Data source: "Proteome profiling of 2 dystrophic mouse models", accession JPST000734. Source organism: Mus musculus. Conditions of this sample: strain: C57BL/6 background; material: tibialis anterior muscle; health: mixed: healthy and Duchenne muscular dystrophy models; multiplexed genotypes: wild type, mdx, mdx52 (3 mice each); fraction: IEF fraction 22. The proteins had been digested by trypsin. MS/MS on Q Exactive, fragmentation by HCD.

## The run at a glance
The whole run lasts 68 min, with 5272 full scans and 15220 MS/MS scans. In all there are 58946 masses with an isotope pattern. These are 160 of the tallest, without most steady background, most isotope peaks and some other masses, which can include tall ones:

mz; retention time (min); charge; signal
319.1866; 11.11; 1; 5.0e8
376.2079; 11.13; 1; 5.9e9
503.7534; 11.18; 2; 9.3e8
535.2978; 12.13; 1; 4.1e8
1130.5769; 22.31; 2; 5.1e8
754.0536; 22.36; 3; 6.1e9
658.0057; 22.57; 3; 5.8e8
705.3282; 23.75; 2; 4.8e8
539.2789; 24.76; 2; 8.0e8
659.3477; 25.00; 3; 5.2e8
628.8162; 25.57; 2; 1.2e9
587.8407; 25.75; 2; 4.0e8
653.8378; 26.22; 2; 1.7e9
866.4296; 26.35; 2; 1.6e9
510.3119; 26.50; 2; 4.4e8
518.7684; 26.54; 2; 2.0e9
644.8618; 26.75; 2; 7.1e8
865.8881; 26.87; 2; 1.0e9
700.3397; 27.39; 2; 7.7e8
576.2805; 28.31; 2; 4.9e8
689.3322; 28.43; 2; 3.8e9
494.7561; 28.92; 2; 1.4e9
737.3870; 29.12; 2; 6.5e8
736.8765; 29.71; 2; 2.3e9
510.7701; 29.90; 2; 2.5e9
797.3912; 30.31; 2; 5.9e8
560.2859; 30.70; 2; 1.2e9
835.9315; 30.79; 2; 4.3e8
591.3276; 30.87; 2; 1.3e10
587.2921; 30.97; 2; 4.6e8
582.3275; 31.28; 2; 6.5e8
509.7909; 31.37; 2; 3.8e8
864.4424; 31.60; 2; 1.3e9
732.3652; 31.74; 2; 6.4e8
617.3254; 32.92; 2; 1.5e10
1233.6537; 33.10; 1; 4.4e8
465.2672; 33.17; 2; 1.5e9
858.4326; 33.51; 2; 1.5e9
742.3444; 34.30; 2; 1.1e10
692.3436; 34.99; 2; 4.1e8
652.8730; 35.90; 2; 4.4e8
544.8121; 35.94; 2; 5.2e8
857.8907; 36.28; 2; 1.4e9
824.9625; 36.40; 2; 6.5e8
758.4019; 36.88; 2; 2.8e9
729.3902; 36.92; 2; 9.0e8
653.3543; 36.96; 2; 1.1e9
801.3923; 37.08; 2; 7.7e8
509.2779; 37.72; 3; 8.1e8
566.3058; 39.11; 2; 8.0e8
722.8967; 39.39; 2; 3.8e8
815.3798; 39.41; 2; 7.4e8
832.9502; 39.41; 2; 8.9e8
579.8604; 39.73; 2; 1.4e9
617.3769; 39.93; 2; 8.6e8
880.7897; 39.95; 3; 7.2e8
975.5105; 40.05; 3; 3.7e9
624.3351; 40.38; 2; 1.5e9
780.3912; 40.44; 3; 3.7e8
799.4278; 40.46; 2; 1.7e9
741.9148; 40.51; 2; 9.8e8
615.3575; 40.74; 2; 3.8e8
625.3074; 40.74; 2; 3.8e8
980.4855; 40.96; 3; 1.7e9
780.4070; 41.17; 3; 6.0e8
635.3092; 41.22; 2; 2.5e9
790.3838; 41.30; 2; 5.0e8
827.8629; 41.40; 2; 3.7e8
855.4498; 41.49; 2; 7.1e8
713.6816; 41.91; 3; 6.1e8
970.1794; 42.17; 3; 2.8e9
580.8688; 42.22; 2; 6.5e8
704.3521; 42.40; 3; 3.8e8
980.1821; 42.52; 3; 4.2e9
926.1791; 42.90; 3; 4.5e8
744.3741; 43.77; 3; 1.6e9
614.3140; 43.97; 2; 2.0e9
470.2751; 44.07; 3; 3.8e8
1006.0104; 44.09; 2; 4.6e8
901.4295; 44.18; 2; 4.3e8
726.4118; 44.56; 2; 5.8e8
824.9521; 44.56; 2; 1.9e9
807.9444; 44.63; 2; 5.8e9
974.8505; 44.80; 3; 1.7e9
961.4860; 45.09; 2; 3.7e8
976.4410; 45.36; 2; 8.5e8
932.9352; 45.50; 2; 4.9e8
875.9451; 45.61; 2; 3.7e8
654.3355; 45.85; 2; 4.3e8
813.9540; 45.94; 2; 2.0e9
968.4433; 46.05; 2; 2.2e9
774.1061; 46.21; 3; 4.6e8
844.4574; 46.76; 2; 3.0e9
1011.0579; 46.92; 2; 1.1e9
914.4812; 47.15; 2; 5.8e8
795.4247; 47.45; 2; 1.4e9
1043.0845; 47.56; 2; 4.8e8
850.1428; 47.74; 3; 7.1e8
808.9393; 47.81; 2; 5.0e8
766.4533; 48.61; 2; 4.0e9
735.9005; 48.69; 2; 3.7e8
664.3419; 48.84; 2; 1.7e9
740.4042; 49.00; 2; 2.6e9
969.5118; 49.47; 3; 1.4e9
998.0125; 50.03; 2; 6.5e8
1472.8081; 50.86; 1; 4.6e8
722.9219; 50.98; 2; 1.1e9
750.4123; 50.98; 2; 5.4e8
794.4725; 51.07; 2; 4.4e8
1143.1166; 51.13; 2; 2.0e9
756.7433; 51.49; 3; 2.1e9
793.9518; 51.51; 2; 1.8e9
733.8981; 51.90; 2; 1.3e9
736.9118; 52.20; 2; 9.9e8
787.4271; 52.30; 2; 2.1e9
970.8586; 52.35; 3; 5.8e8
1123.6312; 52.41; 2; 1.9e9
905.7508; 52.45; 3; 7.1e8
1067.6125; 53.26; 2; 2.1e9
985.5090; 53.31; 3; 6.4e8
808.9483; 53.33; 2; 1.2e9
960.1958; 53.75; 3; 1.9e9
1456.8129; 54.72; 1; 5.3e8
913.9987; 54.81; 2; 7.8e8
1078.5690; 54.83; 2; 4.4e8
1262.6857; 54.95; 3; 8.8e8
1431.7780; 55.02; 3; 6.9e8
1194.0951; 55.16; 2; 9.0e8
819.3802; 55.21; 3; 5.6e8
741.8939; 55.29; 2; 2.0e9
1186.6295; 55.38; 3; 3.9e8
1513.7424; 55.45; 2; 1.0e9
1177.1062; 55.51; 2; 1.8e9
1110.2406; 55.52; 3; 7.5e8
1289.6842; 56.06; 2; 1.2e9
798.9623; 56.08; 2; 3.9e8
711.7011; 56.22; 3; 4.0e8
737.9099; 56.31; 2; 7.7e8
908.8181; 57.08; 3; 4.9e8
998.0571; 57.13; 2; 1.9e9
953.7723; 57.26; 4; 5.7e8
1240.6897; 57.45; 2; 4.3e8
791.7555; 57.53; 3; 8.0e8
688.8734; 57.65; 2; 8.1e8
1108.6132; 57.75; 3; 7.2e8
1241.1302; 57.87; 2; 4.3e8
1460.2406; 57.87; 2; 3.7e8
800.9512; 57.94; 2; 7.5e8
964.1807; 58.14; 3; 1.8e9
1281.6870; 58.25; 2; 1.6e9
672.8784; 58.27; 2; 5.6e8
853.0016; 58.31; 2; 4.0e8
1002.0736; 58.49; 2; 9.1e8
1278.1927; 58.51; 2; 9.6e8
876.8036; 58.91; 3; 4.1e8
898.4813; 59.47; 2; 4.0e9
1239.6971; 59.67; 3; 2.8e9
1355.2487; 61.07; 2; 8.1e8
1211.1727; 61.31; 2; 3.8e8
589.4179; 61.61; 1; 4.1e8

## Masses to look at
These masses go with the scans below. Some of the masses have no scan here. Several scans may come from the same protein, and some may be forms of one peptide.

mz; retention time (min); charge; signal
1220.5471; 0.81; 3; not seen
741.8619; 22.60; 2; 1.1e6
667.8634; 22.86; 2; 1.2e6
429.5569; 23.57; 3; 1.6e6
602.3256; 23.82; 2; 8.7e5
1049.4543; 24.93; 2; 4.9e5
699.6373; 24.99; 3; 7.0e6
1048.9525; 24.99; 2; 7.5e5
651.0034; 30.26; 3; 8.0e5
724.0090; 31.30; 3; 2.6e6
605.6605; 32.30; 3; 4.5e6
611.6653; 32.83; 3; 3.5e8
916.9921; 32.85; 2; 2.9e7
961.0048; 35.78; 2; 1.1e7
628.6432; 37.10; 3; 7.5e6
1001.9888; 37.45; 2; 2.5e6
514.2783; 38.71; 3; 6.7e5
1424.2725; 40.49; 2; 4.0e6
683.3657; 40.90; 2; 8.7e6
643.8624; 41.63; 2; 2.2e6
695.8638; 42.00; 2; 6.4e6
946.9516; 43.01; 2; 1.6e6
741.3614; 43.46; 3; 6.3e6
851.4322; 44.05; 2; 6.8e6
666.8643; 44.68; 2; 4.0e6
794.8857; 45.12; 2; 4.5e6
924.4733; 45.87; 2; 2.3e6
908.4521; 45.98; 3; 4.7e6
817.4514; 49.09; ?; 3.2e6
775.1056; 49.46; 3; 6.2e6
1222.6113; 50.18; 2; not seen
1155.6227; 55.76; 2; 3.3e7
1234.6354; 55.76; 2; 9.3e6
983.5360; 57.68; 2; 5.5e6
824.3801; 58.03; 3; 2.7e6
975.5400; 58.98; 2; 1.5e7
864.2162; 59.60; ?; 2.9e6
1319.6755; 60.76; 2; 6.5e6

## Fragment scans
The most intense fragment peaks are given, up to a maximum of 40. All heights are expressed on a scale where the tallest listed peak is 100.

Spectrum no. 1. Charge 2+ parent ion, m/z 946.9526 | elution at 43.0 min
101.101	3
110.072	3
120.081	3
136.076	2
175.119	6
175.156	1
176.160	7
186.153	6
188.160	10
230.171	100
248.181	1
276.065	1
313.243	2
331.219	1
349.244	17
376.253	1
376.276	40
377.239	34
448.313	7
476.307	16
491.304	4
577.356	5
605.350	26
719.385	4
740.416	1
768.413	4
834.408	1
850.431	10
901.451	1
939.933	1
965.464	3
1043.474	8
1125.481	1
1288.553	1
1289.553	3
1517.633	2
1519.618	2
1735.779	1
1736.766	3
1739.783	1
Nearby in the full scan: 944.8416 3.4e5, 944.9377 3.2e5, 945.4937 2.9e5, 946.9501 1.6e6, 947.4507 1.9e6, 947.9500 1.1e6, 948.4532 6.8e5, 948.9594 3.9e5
Putative IDs: {"(tmt)-FVEYC(cam)DMNNDK(tmt)": "99%"}
Protein: SPARC-related modular calcium-binding protein 2 (Smoc2, Q8CD91)
What each peak is: 376.276 y1; 491.304 y2; 719.385 y4; 850.431 y5; 965.464 y6; 1125.481 y7; 377.239 b1; 476.307 b2; 605.350 b3; 768.413 b4; 1043.474 b6; 1288.553 b8; 1517.633 b10; 349.244 a1; 448.313 a2; 577.356 a3; 740.416 a4; 276.065 C(cam)D internal; 120.081 imm(F); 136.076 imm(Y); 230.171 intact tag

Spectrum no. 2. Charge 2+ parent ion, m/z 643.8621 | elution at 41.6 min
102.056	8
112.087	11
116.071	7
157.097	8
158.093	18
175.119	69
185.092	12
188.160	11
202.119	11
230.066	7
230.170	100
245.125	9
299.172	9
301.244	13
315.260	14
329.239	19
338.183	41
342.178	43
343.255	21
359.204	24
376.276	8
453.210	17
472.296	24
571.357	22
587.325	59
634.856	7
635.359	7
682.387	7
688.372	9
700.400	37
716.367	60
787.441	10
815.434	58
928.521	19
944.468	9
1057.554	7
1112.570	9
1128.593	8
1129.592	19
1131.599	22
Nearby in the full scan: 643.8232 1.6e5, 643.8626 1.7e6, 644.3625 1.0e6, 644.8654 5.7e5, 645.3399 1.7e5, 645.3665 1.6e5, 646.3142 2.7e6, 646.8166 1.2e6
Putative IDs: {"(tmt)-LEDEVLPSR": "99%"}
Protein: Ankyrin repeat and LEM domain-containing protein 2 (Ankle2, Q6P1H6)
What each peak is: 175.119 y1; 359.204 y3; 571.357 y5; 700.400 y6; 944.468 y8; 343.255 b1; 472.296 b2; 587.325 b3; 716.367 b4; 815.434 b5; 928.521 b6; 158.093 y1-NH3; 245.125 y2-NH3; 342.178 y3-NH3; 682.387 y6-H2O; 315.260 a1; 688.372 a4; 787.441 a5; 634.856 precursor-H2O(2+); 157.097 PS-CO internal; 185.092 PS internal; 102.056 imm(E); 112.087 imm(R-NH3); 230.170 intact tag; 635.359 precursor-H2O(2+) isotope

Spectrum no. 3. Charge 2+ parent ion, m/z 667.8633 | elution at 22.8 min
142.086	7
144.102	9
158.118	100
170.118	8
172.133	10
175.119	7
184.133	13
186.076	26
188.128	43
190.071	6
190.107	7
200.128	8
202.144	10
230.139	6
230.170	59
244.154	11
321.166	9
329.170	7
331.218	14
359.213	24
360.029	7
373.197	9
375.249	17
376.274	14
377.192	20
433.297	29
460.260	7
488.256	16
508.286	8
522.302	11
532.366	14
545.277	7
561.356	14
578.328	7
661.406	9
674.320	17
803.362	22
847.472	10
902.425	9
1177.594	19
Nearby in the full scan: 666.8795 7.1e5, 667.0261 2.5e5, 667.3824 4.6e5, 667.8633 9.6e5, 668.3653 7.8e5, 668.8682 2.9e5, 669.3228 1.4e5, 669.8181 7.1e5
Putative IDs: {"(tmt)-EEGEEVGK(tmt)": "99%"}
Protein: Coiled-coil domain-containing protein 12 (Ccdc12, Q8R344)
What each peak is: 376.274 y1; 433.297 y2; 532.366 y3; 661.406 y4; 847.472 y6; 359.213 b1; 488.256 b2; 545.277 b3; 674.320 b4; 803.362 b5; 902.425 b6; 331.218 a1; 460.260 a2; 230.170 intact tag

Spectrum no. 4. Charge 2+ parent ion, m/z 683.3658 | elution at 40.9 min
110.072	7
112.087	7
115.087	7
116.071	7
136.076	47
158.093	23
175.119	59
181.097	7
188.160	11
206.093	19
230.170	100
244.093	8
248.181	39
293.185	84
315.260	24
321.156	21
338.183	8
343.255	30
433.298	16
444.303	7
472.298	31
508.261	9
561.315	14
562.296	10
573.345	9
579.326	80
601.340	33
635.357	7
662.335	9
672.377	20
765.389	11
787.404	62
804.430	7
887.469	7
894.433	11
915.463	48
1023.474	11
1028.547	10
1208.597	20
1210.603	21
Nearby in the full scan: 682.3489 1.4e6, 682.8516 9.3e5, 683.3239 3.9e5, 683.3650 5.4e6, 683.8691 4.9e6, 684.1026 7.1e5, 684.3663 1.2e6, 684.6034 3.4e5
Putative IDs: {"(tmt)-LEEADQLYR": "99%"}
Protein: Protein O-mannosyl-transferase TMTC3 (Tmtc3, Q8BRH0)
What each peak is: 175.119 y1; 338.183 y2; 579.326 y4; 765.389 y6; 894.433 y7; 1023.474 y8; 343.255 b1; 472.298 b2; 601.340 b3; 672.377 b4; 787.404 b5; 915.463 b6; 1028.547 b7; 158.093 y1-NH3; 321.156 y2-NH3; 561.315 y4-H2O; 562.296 y4-NH3; 315.260 a1; 444.303 a2; 573.345 a3; 887.469 a6; 244.093 DQ internal; 112.087 imm(R-NH3); 136.076 imm(Y); 230.170 intact tag

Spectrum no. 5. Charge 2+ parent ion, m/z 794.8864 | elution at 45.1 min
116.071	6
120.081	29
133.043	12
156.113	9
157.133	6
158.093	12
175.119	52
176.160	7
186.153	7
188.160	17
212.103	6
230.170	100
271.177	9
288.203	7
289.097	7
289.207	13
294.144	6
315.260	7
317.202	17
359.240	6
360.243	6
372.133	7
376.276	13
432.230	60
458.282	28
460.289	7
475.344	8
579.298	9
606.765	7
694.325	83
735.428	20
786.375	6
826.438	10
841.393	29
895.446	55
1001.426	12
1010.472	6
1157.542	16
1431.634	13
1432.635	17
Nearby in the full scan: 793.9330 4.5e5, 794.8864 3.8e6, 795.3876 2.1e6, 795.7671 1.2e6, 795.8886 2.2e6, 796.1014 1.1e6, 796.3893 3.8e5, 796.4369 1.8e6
Putative IDs: {"(tmt)-SDFDFC(cam)QTAIR": "99%"}
Protein: Threonine synthase-like 1 (Thnsl1, Q8BH55)
What each peak is: 175.119 y1; 288.203 y2; 359.240 y3; 460.289 y4; 895.446 y7; 1010.472 y8; 1157.542 y9; 317.202 b1; 432.230 b2; 579.298 b3; 694.325 b4; 841.393 b5; 1001.426 b6; 158.093 y1-NH3; 271.177 y2-NH3; 289.207 a1; 786.375 precursor-NH3(2+); 289.097 C(cam)Q internal; 120.081 imm(F); 133.043 imm(C(cam)); 230.170 intact tag

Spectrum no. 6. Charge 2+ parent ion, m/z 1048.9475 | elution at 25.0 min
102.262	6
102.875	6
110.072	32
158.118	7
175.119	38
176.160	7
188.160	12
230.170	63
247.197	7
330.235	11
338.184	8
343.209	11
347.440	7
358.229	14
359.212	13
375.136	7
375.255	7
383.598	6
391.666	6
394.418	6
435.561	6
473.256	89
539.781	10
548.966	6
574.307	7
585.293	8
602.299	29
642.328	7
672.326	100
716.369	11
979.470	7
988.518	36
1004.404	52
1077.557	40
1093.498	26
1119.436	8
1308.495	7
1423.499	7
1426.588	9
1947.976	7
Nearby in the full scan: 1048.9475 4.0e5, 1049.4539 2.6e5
Putative IDs: {"(tmt)-QDETFQDGC(cam)DSHLC(cam)R": "90%"}
Protein: von Willebrand factor (Vwf, Q8CIZ8)
What each peak is: 175.119 y1; 585.293 y4; 672.326 y5; 1004.404 y8; 1119.436 y9; 358.229 b1; 473.256 b2; 602.299 b3; 1093.498 b7; 330.235 a1; 574.307 a3; 338.184 SHL internal; 110.072 imm(H); 230.170 intact tag

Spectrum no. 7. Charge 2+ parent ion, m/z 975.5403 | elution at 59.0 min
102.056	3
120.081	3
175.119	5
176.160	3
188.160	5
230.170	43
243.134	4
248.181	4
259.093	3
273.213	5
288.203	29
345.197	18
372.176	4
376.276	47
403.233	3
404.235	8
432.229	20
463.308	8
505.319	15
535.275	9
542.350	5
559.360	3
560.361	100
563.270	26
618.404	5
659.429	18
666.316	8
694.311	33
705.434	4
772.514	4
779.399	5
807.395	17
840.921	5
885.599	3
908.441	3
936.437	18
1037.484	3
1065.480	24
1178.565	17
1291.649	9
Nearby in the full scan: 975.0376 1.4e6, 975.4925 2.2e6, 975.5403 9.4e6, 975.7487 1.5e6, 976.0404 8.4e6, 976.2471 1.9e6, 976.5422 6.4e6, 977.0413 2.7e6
Putative IDs: {"(tmt)-DSMMIEELLVPSK(tmt)": "99%"}
Protein: Ankyrin-3 (Ank3, G5E8K5)
What each peak is: 376.276 y1; 463.308 y2; 560.361 y3; 659.429 y4; 772.514 y5; 885.599 y6; 345.197 b1; 432.229 b2; 563.270 b3; 694.311 b4; 807.395 b5; 936.437 b6; 1065.480 b7; 1178.565 b8; 1291.649 b9; 542.350 y3-H2O; 404.235 a2; 535.275 a3; 666.316 a4; 779.399 a5; 908.441 a6; 1037.484 a7; 243.134 IE internal; 259.093 EE internal; 372.176 IEE internal; 102.056 imm(E); 230.170 intact tag

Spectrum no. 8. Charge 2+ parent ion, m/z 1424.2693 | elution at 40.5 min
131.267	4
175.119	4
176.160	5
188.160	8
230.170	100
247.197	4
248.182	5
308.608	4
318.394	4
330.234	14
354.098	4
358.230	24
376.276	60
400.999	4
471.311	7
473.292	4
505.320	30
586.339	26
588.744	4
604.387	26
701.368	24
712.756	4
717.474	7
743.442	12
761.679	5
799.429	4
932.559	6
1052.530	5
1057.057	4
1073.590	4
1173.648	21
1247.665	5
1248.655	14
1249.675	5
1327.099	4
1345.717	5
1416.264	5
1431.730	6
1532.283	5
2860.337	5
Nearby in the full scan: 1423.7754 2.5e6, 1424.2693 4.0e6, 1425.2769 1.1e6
Putative IDs: {"(tmt)-QLDDK(tmt)DEEINQQSQLVEK(tmt) as its M+1 isotope": "90%"}
Protein: Kinesin-1 heavy chain (Kif5b, Q61768)
What each peak is: 376.276 y1; 505.320 y2; 604.387 y3; 717.474 y4; 932.559 y6; 1073.590 y14(2+); 358.230 b1; 471.311 b2; 586.339 b3; 701.368 b4; 1173.648 b6; 1431.730 b8; 330.234 a1; 473.292 DK(tmt) internal; 230.170 intact tag

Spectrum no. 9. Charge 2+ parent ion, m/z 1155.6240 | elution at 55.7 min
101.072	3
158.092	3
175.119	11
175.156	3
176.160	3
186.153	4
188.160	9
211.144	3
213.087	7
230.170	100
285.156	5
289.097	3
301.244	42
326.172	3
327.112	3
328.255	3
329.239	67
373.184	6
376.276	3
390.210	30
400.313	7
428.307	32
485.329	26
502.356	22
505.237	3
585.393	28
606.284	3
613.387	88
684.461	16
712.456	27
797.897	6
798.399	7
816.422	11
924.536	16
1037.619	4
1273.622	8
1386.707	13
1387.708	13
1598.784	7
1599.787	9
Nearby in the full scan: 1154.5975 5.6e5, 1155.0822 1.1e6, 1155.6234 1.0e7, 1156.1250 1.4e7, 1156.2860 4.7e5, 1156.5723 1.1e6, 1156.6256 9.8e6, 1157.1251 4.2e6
Putative IDs: {"(tmt)-VVGQVPDLPSC(cam)LPLTDNTR": "99%"}
Protein: Protein unc-45 homolog B (Unc45b, Q8CGY6)
What each peak is: 175.119 y1; 390.210 y3; 505.237 y4; 606.284 y5; 816.422 y7; 1273.622 y11; 1386.707 y12; 1598.784 y14; 329.239 b1; 428.307 b2; 485.329 b3; 613.387 b4; 712.456 b5; 924.536 b7; 1037.619 b8; 158.092 y1-NH3; 373.184 y3-NH3; 301.244 a1; 400.313 a2; 585.393 a4; 684.461 a5; 211.144 LP internal; 213.087 PD internal; 285.156 VGQ internal; 326.172 PDL internal; 101.072 imm(Q); 230.170 intact tag; 1387.708 y12 isotope; 1599.787 y14 isotope

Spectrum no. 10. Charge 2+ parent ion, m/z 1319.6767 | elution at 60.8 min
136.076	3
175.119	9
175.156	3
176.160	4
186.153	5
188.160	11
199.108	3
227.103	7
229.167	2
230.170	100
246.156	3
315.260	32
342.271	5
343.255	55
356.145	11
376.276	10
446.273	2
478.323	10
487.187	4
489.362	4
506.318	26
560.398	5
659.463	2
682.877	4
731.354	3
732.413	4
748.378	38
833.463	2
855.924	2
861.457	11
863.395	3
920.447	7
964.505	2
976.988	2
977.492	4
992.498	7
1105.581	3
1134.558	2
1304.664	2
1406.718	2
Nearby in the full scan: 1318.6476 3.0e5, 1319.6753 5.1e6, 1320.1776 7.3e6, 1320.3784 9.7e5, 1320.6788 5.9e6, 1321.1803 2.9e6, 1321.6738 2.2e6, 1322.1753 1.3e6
Putative IDs: {"(tmt)-IYPEEMIQTGISAIDGMNSIAR": "99%"}
Protein: V-type proton ATPase subunit B, brain isoform (Atp6v1b2, P62814)
What each peak is: 175.119 y1; 246.156 y2; 446.273 y4; 748.378 y7; 1134.558 y11; 1304.664 y13; 343.255 b1; 506.318 b2; 732.413 b4; 861.457 b5; 992.498 b6; 1105.581 b7; 731.354 y7-NH3; 315.260 a1; 478.323 a2; 833.463 a5; 964.505 a6; 199.108 PE-CO internal; 227.103 PE internal; 356.145 PEE internal; 487.187 PEEM internal; 136.076 imm(Y); 230.170 intact tag

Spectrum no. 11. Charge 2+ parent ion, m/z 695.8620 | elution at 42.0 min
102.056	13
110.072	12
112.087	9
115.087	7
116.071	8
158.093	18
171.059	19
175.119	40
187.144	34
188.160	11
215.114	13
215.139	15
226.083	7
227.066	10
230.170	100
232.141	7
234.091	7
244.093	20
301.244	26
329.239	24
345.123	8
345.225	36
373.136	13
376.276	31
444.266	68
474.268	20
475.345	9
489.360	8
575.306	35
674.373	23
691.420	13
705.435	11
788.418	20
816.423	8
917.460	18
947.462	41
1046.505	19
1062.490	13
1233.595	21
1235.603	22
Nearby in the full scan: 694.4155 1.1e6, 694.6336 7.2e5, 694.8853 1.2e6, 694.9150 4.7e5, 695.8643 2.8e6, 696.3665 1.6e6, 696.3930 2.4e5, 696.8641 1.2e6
Putative IDs: {"(tmt)-VDMVNEEIGR": "99%"}
Protein: Elongation factor-like GTPase 1 (Efl1, Q8C0D5)
What each peak is: 175.119 y1; 232.141 y2; 345.225 y3; 474.268 y4; 816.423 y7; 947.462 y8; 1062.490 y9; 329.239 b1; 444.266 b2; 575.306 b3; 674.373 b4; 788.418 b5; 917.460 b6; 1046.505 b7; 158.093 y1-NH3; 215.114 y2-NH3; 301.244 a1; 226.083 NE-H2O internal; 244.093 NE internal; 373.136 NEE internal; 102.056 imm(E); 112.087 imm(R-NH3); 230.170 intact tag

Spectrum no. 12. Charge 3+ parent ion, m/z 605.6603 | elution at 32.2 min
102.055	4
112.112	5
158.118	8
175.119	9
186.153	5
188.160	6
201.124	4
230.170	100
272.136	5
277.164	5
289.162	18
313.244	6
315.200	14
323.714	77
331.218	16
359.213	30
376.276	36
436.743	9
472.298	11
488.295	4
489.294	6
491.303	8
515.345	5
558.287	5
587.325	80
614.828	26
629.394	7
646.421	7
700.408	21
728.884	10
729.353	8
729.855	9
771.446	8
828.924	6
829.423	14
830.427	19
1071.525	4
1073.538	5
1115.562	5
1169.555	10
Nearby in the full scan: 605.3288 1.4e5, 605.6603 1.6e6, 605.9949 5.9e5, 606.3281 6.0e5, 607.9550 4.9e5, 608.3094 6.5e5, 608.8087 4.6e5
Putative IDs: {"(tmt)-ELDIAGDED(-h2o)NRK(tmt)": "75%", "(tmt)-ELDIAGDE(-h2o)DNRK(tmt)": "10%", "(tmt)-ELDIAGD(-h2o)EDNRK(tmt)": "5%"}
Localization is not certain.
Protein: SH3 domain-binding glutamic acid-rich protein (Sh3bgr, Q9WUZ7)
What each peak is (top candidate): 376.276 y1; 646.421 y3; 323.714 y3(2+); 436.743 y5(2+); 1115.562 y8; 558.287 y8(2+); 614.828 y9(2+); 728.884 y11(2+); 359.213 b1; 472.298 b2; 587.325 b3; 700.408 b4; 771.446 b5; 1169.555 b9; 629.394 y3-NH3; 315.200 y3-NH3(2+); 331.218 a1; 102.055 imm(E); 230.170 intact tag

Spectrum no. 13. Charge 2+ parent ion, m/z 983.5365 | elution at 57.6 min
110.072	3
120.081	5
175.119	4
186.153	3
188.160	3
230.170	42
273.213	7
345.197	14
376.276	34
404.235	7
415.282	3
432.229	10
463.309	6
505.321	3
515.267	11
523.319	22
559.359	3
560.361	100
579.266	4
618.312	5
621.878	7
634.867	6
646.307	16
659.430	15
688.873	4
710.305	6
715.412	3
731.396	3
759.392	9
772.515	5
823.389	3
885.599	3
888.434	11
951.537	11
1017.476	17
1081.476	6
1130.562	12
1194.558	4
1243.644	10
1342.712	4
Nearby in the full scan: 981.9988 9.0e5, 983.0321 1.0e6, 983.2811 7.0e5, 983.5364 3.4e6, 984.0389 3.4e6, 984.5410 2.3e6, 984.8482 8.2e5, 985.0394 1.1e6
Compared with scan 7, this peptide measures about 15.99 Da heavier. Shared peaks include scan 7's b1, b2, y1, y2, y3, y4, y5 and y6. Shifted by that mass: that scan's b3 to 579.266, b4 to 710.305, b5 to 823.389, b7 to 1081.476, b8 to 1194.558.
Putative IDs: {"(tmt)-DSM(ox)MIEELLVPSK(tmt)": "95%"}
Protein: Ankyrin-3 (Ank3, G5E8K5)
What each peak is: 376.276 y1; 463.309 y2; 560.361 y3; 659.430 y4; 772.515 y5; 885.599 y6; 345.197 b1; 432.229 b2; 579.266 b3; 710.305 b4; 823.389 b5; 1081.476 b7; 1194.558 b8; 515.267 b3-CH4SO; 646.307 b4-CH4SO; 759.392 b5-CH4SO; 888.434 b6-CH4SO; 1017.476 b7-CH4SO; 1130.562 b8-CH4SO; 1243.644 b9-CH4SO; 1342.712 b10-CH4SO; 404.235 a2; 951.537 precursor-CH4SO(2+); 230.170 intact tag

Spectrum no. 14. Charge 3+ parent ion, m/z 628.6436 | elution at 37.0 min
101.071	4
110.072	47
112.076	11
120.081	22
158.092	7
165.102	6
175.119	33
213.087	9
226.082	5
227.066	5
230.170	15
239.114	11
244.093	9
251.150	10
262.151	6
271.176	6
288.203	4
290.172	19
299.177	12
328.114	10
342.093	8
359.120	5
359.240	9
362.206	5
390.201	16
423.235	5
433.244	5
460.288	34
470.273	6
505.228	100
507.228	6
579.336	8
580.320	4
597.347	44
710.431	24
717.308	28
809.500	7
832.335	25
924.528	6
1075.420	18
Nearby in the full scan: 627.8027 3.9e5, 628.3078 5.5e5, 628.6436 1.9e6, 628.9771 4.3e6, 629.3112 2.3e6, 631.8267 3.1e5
Putative IDs: {"(tmt)-C(cam)DPDDQDVIHTALR": "99%"}
Protein: Mitochondrial coenzyme A diphosphatase NUDT8 (Nudt8, Q9CR24)
What each peak is: 175.119 y1; 288.203 y2; 359.240 y3; 460.288 y4; 597.347 y5; 299.177 y5(2+); 710.431 y6; 809.500 y7; 924.528 y8; 390.201 b1; 505.228 b2; 717.308 b4; 832.335 b5; 1075.420 b7; 158.092 y1-NH3; 271.176 y2-NH3; 579.336 y5-H2O; 580.320 y5-NH3; 290.172 y5-H2O(2+); 362.206 a1; 213.087 DP internal; 239.114 HT internal; 244.093 DQ internal; 251.150 IH internal; 328.114 DPD internal; 359.120 DDQ internal; 423.235 IHTA internal; 101.071 imm(Q); 110.072 imm(H); 230.170 intact tag

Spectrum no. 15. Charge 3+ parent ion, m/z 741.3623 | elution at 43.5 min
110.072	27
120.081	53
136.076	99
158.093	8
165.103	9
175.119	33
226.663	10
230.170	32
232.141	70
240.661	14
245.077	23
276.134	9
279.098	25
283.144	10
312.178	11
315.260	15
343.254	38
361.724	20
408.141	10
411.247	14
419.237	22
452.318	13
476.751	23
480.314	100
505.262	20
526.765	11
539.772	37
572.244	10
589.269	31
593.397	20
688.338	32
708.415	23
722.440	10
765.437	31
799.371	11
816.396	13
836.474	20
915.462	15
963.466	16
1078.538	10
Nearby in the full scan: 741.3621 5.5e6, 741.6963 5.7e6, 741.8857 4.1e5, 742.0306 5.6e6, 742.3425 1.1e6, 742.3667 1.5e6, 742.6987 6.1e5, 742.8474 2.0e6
Putative IDs: {"(tmt)-IHIEDDGSYFQVNQDGR": "99%"}
Protein: Cytosolic iron-sulfur assembly component 3 (Ciao3, Q7TMW6)
What each peak is: 175.119 y1; 232.141 y2; 589.269 y5; 688.338 y6; 816.396 y7; 963.466 y8; 343.254 b1; 480.314 b2; 240.661 b2(2+); 593.397 b3; 722.440 b4; 361.724 b4(2+); 419.237 b5(2+); 476.751 b6(2+); 505.262 b7(2+); 158.093 y1-NH3; 572.244 y5-NH3; 799.371 y7-NH3; 1078.538 b8-H2O; 539.772 b8-H2O(2+); 315.260 a1; 452.318 a2; 245.077 ED internal; 276.134 FQ internal; 110.072 imm(H); 120.081 imm(F); 136.076 imm(Y); 230.170 intact tag

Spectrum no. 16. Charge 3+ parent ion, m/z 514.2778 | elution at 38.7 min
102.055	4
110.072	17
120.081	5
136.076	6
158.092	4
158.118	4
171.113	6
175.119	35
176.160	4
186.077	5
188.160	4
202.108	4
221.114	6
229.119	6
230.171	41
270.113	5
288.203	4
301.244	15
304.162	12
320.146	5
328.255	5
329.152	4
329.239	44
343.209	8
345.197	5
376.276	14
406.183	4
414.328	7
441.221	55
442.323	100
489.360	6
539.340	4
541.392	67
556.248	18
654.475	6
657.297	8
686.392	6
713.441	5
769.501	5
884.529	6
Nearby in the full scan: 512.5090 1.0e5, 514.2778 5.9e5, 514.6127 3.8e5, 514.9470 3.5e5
Putative IDs: {"(tmt)-VLVLDDTN(deam)HER": "99%"}
Protein: 2',3'-cyclic-nucleotide 3'-phosphodiesterase (Cnp, P16330)
What each peak is: 175.119 y1; 304.162 y2; 441.221 y3; 221.114 y3(2+); 556.248 y4; 657.297 y5; 329.152 y5(2+); 329.239 b1; 442.323 b2; 541.392 b3; 654.475 b4; 769.501 b5; 884.529 b6; 158.092 y1-NH3; 270.113 y4-NH3(2+); 320.146 y5-H2O(2+); 301.244 a1; 414.328 a2; 229.119 LD internal; 102.055 imm(E); 110.072 imm(H); 230.171 intact tag

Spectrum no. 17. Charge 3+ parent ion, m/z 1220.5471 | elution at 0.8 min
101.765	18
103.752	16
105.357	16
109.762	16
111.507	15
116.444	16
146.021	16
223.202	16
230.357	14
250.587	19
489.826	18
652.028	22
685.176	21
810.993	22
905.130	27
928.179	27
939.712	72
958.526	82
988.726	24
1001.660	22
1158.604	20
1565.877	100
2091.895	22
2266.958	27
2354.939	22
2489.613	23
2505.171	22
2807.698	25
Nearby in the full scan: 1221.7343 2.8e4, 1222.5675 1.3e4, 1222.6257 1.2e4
Putative IDs: not identified

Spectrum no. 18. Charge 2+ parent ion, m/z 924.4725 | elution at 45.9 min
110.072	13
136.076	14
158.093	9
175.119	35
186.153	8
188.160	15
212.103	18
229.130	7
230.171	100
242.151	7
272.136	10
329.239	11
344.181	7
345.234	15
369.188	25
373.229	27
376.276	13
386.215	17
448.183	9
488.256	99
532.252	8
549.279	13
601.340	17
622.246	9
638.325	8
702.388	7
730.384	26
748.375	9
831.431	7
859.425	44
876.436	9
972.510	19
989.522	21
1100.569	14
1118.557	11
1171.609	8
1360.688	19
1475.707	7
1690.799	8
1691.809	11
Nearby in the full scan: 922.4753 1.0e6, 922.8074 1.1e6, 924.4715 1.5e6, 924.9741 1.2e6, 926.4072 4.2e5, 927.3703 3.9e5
Putative IDs: {"(tmt)-E(me)DLEELQAQYPNR": "90%"}
Protein: NADH-cytochrome b5 reductase 1 (Cyb5r1, Q9DB73)
What each peak is: 175.119 y1; 386.215 y3; 549.279 y4; 748.375 y6; 876.436 y7; 989.522 y8; 1118.557 y9; 1360.688 y11; 1475.707 y12; 373.229 b1; 488.256 b2; 601.340 b3; 730.384 b4; 859.425 b5; 972.510 b6; 1100.569 b7; 1171.609 b8; 158.093 y1-NH3; 272.136 y2-NH3; 369.188 y3-NH3; 532.252 y4-NH3; 345.234 a1; 702.388 a4; 831.431 a5; 212.103 PN internal; 242.151 LQ internal; 136.076 imm(Y); 230.171 intact tag

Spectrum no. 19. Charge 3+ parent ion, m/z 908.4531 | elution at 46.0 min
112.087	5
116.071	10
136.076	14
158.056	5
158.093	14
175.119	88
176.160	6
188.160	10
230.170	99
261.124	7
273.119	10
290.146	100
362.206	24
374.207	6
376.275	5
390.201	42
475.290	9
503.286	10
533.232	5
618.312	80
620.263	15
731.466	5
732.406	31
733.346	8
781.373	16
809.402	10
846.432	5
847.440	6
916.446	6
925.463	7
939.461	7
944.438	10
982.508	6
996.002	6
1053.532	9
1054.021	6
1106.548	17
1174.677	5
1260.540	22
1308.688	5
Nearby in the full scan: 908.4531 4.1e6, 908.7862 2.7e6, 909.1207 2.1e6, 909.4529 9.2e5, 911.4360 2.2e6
Putative IDs: {"(tmt)-C(cam)IDYYSGGDK(tmt)PYLISGADDR": "99%"}
Protein: Coatomer subunit beta' (Copb2, O55029)
What each peak is: 175.119 y1; 290.146 y2; 533.232 y5; 620.263 y6; 733.346 y7; 846.432 y8; 1106.548 y10; 732.406 y11(2+); 390.201 b1; 503.286 b2; 618.312 b3; 781.373 b4; 944.438 b5; 1260.540 b9; 809.402 b10(2+); 939.461 b12(2+); 996.002 b13(2+); 158.093 y1-NH3; 273.119 y2-NH3; 362.206 a1; 475.290 a2; 916.446 a5; 261.124 PY internal; 374.207 PYL internal; 731.466 K(tmt)PYL internal; 112.087 imm(R-NH3); 136.076 imm(Y); 230.170 intact tag

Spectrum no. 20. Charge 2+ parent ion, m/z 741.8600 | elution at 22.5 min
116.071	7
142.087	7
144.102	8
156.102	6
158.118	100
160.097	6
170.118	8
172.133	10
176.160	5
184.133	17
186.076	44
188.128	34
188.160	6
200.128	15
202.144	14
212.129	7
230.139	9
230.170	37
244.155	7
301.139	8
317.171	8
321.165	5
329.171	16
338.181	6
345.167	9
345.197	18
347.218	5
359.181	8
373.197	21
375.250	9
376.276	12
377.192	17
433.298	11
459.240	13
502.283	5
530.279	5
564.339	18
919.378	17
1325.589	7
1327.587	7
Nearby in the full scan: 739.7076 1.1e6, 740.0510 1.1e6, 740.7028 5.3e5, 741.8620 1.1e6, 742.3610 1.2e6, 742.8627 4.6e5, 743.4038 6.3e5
Putative IDs: {"(tmt)-DNAC(cam)NDMGK(tmt)": "99%"}
Protein: Protein C10 (Grcc10, O35127)
What each peak is: 376.276 y1; 433.298 y2; 564.339 y3; 345.197 b1; 459.240 b2; 530.279 b3; 919.378 b6; 502.283 a3; 230.170 intact tag

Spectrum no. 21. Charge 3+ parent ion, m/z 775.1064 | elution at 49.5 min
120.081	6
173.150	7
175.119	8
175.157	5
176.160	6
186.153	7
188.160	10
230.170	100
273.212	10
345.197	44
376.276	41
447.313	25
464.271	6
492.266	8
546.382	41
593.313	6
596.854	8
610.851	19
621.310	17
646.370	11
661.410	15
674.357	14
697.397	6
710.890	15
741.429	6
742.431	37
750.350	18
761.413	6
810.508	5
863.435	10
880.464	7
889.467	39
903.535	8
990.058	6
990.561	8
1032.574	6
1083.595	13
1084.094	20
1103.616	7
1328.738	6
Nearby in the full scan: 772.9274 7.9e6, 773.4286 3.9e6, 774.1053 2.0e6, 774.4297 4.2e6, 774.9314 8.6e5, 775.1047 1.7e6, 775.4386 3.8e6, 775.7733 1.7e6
Putative IDs: {"(tmt)-DFEELK(tmt)AEEIDVAK(tmt)": "99%"}
Protein: Microtubule-associated protein 1B (Map1b, P14873)
What each peak is: 376.276 y1; 447.313 y2; 546.382 y3; 661.410 y4; 903.535 y6; 1032.574 y7; 1103.616 y8; 990.058 y13(2+); 345.197 b1; 492.266 b2; 621.310 b3; 750.350 b4; 863.435 b5; 610.851 b6(2+); 646.370 b7(2+); 710.890 b8(2+); 889.467 b11(2+); 880.464 b11-H2O(2+); 464.271 a2; 593.313 a3; 120.081 imm(F); 230.170 intact tag; 990.561 y13(2+) isotope

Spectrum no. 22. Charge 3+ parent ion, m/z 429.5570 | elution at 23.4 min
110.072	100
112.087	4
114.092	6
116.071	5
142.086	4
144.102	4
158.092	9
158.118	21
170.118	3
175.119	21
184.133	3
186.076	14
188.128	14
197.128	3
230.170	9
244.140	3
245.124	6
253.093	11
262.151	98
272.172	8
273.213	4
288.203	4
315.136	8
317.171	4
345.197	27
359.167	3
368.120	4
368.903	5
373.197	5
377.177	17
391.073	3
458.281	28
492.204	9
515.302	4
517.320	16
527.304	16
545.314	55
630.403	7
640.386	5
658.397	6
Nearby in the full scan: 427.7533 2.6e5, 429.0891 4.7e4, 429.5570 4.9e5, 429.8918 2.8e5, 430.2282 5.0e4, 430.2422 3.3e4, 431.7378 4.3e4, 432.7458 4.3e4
Putative IDs: {"(tmt)-DLSIHDN(deam)SR": "99%"}
Protein: Protein unc-45 homolog B (Unc45b, Q8CGY6)
What each peak is: 175.119 y1; 262.151 y2; 377.177 y3; 492.204 y4; 315.136 y5(2+); 345.197 b1; 458.281 b2; 545.314 b3; 658.397 b4; 158.092 y1-NH3; 244.140 y2-H2O; 245.124 y2-NH3; 359.167 y3-H2O; 527.304 b3-H2O; 640.386 b4-H2O; 517.320 a3; 630.403 a4; 253.093 HD internal; 368.120 HDN(deam) internal; 110.072 imm(H); 112.087 imm(R-NH3); 230.170 intact tag

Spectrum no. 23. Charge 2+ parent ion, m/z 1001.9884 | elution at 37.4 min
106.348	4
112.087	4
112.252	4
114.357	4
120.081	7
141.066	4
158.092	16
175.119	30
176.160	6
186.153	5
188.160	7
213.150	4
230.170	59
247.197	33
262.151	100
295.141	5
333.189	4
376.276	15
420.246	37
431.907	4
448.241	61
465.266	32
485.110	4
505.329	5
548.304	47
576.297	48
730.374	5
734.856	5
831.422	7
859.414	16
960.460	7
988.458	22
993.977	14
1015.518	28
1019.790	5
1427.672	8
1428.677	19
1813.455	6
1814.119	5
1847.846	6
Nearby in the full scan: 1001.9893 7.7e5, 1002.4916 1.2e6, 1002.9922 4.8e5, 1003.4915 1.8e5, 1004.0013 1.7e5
Putative IDs: {"(tmt)-W(diox)QPGEEPAGSVVQDSR": "40%"}
Protein: Ubiquitin carboxyl-terminal hydrolase isozyme L5 (Uchl5, Q9WUP7), if the peptide is right
What each peak is: 175.119 y1; 262.151 y2; 1015.518 y10; 1427.672 y14; 448.241 b1; 576.297 b2; 730.374 b4; 859.414 b5; 988.458 b6; 158.092 y1-NH3; 420.246 a1; 548.304 a2; 831.422 a5; 960.460 a6; 112.087 imm(R-NH3); 230.170 intact tag

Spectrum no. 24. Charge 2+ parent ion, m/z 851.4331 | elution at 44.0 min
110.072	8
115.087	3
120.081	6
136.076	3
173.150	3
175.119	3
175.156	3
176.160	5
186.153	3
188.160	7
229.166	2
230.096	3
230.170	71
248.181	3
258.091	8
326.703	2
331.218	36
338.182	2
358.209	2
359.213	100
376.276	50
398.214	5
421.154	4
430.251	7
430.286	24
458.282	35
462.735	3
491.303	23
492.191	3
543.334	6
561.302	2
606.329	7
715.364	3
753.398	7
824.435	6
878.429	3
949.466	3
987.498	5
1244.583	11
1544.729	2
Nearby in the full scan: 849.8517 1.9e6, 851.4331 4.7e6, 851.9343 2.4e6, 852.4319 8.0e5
Putative IDs: {"(tmt)-EVPC(cam)YAFDDK(tmt)": "99%"}
Protein: Cation-independent mannose-6-phosphate receptor (Igf2r, Q07113)
What each peak is: 376.276 y1; 491.303 y2; 606.329 y3; 753.398 y4; 824.435 y5; 987.498 y6; 1244.583 y8; 359.213 b1; 458.282 b2; 715.364 b4; 878.429 b5; 949.466 b6; 331.218 a1; 430.286 a2; 230.096 PC(cam)-CO internal; 258.091 PC(cam) internal; 421.154 PC(cam)Y internal; 492.191 PC(cam)YA internal; 120.081 imm(F); 136.076 imm(Y); 230.170 intact tag

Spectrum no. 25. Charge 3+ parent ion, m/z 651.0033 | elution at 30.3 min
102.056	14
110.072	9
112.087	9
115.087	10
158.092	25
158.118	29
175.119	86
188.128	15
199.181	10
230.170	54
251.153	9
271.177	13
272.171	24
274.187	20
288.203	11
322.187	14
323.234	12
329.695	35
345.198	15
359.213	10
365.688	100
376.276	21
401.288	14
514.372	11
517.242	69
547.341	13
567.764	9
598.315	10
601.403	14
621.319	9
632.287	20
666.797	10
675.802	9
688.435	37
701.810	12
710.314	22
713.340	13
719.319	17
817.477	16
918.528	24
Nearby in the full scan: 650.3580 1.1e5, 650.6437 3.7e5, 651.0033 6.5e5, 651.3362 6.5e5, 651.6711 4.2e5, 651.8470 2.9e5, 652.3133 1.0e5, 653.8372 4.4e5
Putative IDs: {"(tmt)-DRGGDTSDTESSIIIR": "99%"}
Protein: Nuclear autoantigen Sp-100 (Sp100, O35892)
What each peak is: 175.119 y1; 288.203 y2; 401.288 y3; 514.372 y4; 601.403 y5; 688.435 y6; 817.477 y7; 918.528 y8; 345.198 b1; 251.153 b2(2+); 365.688 b5(2+); 517.242 b8(2+); 567.764 b9(2+); 632.287 b10(2+); 675.802 b11(2+); 719.319 b12(2+); 158.092 y1-NH3; 271.177 y2-NH3; 598.315 b4-NH3; 713.340 b5-NH3; 666.797 b11-H2O(2+); 710.314 b12-H2O(2+); 102.056 imm(E); 112.087 imm(R-NH3); 230.170 intact tag

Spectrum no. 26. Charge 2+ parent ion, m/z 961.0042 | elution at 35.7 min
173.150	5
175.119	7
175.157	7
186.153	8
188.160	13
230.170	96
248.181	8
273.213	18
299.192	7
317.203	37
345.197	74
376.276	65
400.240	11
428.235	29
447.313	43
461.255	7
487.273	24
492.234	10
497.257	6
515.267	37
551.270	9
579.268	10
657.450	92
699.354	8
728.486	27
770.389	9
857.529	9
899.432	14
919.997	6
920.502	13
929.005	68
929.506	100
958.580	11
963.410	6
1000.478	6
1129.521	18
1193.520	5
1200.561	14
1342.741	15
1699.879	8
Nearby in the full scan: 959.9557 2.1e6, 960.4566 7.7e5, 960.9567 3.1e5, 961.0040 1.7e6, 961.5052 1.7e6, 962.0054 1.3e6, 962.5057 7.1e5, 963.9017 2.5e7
Putative IDs: {"(tmt)-DM(ox)SPSAETEAPLAK(tmt)": "99%"}
Protein: Microtubule-associated protein 4 (Map4, P27546)
What each peak is: 376.276 y1; 447.313 y2; 657.450 y4; 728.486 y5; 857.529 y6; 958.580 y7; 1342.741 y11; 345.197 b1; 492.234 b2; 579.268 b3; 1193.520 b9; 428.235 b2-CH4SO; 515.267 b3-CH4SO; 699.354 b5-CH4SO; 770.389 b6-CH4SO; 899.432 b7-CH4SO; 1000.478 b8-CH4SO; 1129.521 b9-CH4SO; 1200.561 b10-CH4SO; 317.203 a1; 551.270 a3; 929.005 precursor-CH4SO(2+); 230.170 intact tag; 929.506 precursor-CH4SO(2+) isotope

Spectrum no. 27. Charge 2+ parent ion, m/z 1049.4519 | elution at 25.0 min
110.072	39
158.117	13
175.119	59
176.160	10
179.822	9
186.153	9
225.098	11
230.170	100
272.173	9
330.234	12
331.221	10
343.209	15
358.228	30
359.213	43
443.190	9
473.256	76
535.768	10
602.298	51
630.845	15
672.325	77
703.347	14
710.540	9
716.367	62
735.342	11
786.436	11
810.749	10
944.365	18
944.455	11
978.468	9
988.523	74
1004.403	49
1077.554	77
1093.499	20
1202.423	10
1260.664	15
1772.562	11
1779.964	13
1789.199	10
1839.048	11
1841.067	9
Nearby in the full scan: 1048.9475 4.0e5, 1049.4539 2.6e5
Putative IDs: {"(tmt)-QDETFQDGC(cam)DSHLC(cam)R as its M+1 isotope": "99%"}
Protein: von Willebrand factor (Vwf, Q8CIZ8)
What each peak is: 175.119 y1; 672.325 y5; 1004.403 y8; 358.228 b1; 473.256 b2; 602.298 b3; 703.347 b4; 978.468 b6; 1093.499 b7; 330.234 a1; 225.098 SH internal; 110.072 imm(H); 230.170 intact tag

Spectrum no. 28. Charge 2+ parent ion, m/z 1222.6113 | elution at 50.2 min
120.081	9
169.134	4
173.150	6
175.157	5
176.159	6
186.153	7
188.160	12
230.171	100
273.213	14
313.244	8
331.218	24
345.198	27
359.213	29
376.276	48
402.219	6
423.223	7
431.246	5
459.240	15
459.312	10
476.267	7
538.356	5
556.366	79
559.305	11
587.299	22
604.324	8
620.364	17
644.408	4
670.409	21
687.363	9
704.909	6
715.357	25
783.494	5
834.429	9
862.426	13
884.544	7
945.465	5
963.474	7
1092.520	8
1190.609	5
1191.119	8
Putative IDs: {"(tmt)-DGGQQFTEEFQTLNPM(ox)K(tmt)": "99%"}
Protein: Maleylacetoacetate isomerase (Gstz1, Q9WVL0)
What each peak is: 376.276 y1; 620.364 y3; 345.198 b1; 402.219 b2; 459.240 b3; 587.299 b4; 715.357 b5; 862.426 b6; 963.474 b7; 1092.520 b8; 459.312 y2-CH4SO; 556.366 y3-CH4SO; 670.409 y4-CH4SO; 783.494 y5-CH4SO; 884.544 y6-CH4SO; 945.465 b7-H2O; 431.246 a3; 559.305 a4; 687.363 a5; 834.429 a6; 1190.609 precursor-CH4SO(2+); 120.081 imm(F); 230.171 intact tag; 1191.119 precursor-CH4SO(2+) isotope

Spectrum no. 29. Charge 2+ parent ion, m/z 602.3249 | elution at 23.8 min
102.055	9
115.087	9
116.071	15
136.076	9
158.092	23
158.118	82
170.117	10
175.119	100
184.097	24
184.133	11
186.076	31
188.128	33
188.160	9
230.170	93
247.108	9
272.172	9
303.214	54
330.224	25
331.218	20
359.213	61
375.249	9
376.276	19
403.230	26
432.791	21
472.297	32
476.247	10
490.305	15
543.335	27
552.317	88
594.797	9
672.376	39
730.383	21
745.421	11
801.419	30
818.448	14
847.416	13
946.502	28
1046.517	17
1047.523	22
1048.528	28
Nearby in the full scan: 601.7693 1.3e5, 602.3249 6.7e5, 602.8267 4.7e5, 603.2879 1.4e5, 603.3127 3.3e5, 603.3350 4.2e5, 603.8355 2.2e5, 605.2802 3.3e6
Putative IDs: {"(tmt)-ELAEEK(succ)R": "45%", "(tmt)-EIAEEK(succ)R": "45%"}
Leucine and isoleucine cannot be told apart here.
Protein: Ferritin light chain 1 (Ftl1, P29391) (or a close relative)
What each peak is (top candidate): 175.119 y1; 403.230 y2; 359.213 b1; 472.297 b2; 543.335 b3; 672.376 b4; 801.419 b5; 158.092 y1-NH3; 331.218 a1; 102.055 imm(E); 230.170 intact tag

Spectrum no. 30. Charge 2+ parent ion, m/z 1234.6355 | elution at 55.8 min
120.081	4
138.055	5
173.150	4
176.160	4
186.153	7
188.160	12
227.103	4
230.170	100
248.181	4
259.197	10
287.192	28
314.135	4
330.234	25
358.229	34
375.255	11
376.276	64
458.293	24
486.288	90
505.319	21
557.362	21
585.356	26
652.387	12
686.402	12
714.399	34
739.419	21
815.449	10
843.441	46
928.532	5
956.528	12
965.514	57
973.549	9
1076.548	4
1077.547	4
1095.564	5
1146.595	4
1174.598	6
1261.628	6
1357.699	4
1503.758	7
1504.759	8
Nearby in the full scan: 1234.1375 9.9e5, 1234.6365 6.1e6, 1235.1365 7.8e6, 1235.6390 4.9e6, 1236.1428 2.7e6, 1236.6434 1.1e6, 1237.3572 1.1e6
Putative IDs: {"(tmt)-GAQVEEIW(diox)SLEPESFEK(tmt)": "90%"}
Protein: Ubiquitin carboxyl-terminal hydrolase isozyme L5 (Uchl5, Q9WUP7)
What each peak is: 376.276 y1; 505.319 y2; 652.387 y3; 739.419 y4; 965.514 y6; 287.192 b1; 358.229 b2; 486.288 b3; 585.356 b4; 714.399 b5; 843.441 b6; 956.528 b7; 1174.598 b8; 1261.628 b9; 1503.758 b11; 1076.548 y7-H2O; 259.197 a1; 330.234 a2; 458.293 a3; 557.362 a4; 686.402 a5; 815.449 a6; 928.532 a7; 1146.595 a8; 227.103 EP internal; 314.135 PES internal; 120.081 imm(F); 230.170 intact tag; 1077.547 y7-H2O isotope; 1504.759 b11 isotope

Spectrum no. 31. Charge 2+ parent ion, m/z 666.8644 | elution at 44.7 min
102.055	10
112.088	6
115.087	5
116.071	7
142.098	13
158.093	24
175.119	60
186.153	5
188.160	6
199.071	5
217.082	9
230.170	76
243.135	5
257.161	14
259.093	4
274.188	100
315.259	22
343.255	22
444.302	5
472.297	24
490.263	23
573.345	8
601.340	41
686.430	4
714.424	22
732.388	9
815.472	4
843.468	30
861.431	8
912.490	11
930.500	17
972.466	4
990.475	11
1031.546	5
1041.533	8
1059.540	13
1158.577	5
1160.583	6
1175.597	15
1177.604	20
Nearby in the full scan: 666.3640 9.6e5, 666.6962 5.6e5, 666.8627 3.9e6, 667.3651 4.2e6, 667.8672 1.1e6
Putative IDs: {"(tmt)-IEELESEVR": "99%"}
Protein: Isoform 2 of Homer protein homolog 2 (Homer2, Q9QWW1-2) (or a close relative)
What each peak is: 175.119 y1; 274.188 y2; 490.263 y4; 732.388 y6; 861.431 y7; 990.475 y8; 343.255 b1; 472.297 b2; 601.340 b3; 714.424 b4; 843.468 b5; 930.500 b6; 1059.540 b7; 158.093 y1-NH3; 257.161 y2-NH3; 972.466 y8-H2O; 912.490 b6-H2O; 1041.533 b7-H2O; 315.259 a1; 444.302 a2; 573.345 a3; 686.430 a4; 815.472 a5; 1031.546 a7; 199.071 ES-H2O internal; 217.082 ES internal; 243.135 EL internal; 259.093 EE internal; 102.055 imm(E); 112.088 imm(R-NH3); 230.170 intact tag

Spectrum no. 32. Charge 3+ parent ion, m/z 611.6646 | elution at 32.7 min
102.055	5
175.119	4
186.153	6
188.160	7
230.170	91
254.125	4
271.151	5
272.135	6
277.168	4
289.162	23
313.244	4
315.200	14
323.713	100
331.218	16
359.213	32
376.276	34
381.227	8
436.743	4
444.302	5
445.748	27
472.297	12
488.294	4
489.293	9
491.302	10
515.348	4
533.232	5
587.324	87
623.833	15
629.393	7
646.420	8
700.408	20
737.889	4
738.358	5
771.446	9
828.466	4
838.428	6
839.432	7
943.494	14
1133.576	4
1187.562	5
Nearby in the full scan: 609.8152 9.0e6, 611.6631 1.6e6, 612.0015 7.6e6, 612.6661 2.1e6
Putative IDs: {"(tmt)-ELDIAGDEDNRK(tmt)": "99%"}
Protein: SH3 domain-binding glutamic acid-rich protein (Sh3bgr, Q9WUZ7)
What each peak is: 376.276 y1; 646.420 y3; 323.713 y3(2+); 381.227 y4(2+); 445.748 y5(2+); 1133.576 y8; 623.833 y9(2+); 737.889 y11(2+); 359.213 b1; 472.297 b2; 587.324 b3; 700.408 b4; 771.446 b5; 828.466 b6; 943.494 b7; 1187.562 b9; 515.348 y2-NH3; 629.393 y3-NH3; 315.200 y3-NH3(2+); 436.743 y5-H2O(2+); 331.218 a1; 444.302 a2; 271.151 NR internal; 102.055 imm(E); 230.170 intact tag

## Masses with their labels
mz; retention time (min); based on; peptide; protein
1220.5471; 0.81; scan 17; unlabelled; -
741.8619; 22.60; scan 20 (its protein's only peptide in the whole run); (tmt)-DNAC(cam)NDMGK(tmt); Grcc10 (rests on one peptide)
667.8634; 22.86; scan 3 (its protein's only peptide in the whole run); (tmt)-EEGEEVGK(tmt); Ccdc12 (rests on one peptide)
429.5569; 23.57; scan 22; (tmt)-DLSIHDN(deam)SR; Unc45b
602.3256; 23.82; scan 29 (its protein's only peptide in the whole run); (tmt)-ELAEEK(succ)R (I or L uncertain); Ftl1 (or a close relative) (rests on one peptide)
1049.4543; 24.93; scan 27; (tmt)-QDETFQDGC(cam)DSHLC(cam)R as its M+1 isotope; Vwf
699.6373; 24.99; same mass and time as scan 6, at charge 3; (tmt)-QDETFQDGC(cam)DSHLC(cam)R; Vwf
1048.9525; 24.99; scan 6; (tmt)-QDETFQDGC(cam)DSHLC(cam)R; Vwf
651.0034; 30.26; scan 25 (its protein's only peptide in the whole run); (tmt)-DRGGDTSDTESSIIIR; Sp100 (rests on one peptide)
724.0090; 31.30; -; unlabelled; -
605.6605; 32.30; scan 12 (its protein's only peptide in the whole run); (tmt)-ELDIAGDED(-h2o)NRK(tmt) (site uncertain); Sh3bgr (rests on one peptide)
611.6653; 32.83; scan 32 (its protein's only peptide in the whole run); (tmt)-ELDIAGDEDNRK(tmt); Sh3bgr (rests on one peptide)
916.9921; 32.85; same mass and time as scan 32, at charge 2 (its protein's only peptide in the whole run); (tmt)-ELDIAGDEDNRK(tmt); Sh3bgr (rests on one peptide)
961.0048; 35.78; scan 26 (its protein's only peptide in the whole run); (tmt)-DM(ox)SPSAETEAPLAK(tmt); Map4 (rests on one peptide)
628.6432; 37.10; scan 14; (tmt)-C(cam)DPDDQDVIHTALR; Nudt8
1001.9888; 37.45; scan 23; (tmt)-W(diox)QPGEEPAGSVVQDSR (only a guess); Uchl5, if the peptide is right
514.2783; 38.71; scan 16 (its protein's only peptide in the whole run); (tmt)-VLVLDDTN(deam)HER; Cnp (rests on one peptide)
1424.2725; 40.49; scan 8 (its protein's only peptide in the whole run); (tmt)-QLDDK(tmt)DEEINQQSQLVEK(tmt) as its M+1 isotope; Kif5b (rests on one peptide)
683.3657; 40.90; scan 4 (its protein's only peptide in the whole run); (tmt)-LEEADQLYR; Tmtc3 (rests on one peptide)
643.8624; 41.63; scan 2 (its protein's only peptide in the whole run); (tmt)-LEDEVLPSR; Ankle2 (rests on one peptide)
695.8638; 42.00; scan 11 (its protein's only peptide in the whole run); (tmt)-VDMVNEEIGR; Efl1 (rests on one peptide)
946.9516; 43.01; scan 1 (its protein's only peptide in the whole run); (tmt)-FVEYC(cam)DMNNDK(tmt); Smoc2 (rests on one peptide)
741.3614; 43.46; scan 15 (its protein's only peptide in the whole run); (tmt)-IHIEDDGSYFQVNQDGR; Ciao3 (rests on one peptide)
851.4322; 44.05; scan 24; (tmt)-EVPC(cam)YAFDDK(tmt); Igf2r
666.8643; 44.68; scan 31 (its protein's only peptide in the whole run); (tmt)-IEELESEVR; Homer2 (or a close relative) (rests on one peptide)
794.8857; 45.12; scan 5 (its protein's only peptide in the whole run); (tmt)-SDFDFC(cam)QTAIR; Thnsl1 (rests on one peptide)
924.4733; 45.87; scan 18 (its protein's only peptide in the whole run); (tmt)-E(me)DLEELQAQYPNR; Cyb5r1 (rests on one peptide)
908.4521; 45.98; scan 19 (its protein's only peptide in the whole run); (tmt)-C(cam)IDYYSGGDK(tmt)PYLISGADDR; Copb2 (rests on one peptide)
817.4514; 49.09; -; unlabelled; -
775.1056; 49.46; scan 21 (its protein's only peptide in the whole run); (tmt)-DFEELK(tmt)AEEIDVAK(tmt); Map1b (rests on one peptide)
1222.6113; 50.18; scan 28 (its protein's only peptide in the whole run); (tmt)-DGGQQFTEEFQTLNPM(ox)K(tmt); Gstz1 (rests on one peptide)
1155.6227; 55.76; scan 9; (tmt)-VVGQVPDLPSC(cam)LPLTDNTR; Unc45b
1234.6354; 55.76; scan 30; (tmt)-GAQVEEIW(diox)SLEPESFEK(tmt); Uchl5
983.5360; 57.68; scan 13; (tmt)-DSM(ox)MIEELLVPSK(tmt); Ank3
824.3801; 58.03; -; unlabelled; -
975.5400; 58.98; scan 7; (tmt)-DSMMIEELLVPSK(tmt); Ank3
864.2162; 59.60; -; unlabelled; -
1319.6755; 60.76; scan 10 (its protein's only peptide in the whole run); (tmt)-IYPEEMIQTGISAIDGMNSIAR; Atp6v1b2 (rests on one peptide)

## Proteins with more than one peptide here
- Scans 9 and 22: 2 peptides of Protein unc-45 homolog B (Unc45b, Q8CGY6). These scans cover residues 311-319 and 334-352 of its 931 residues.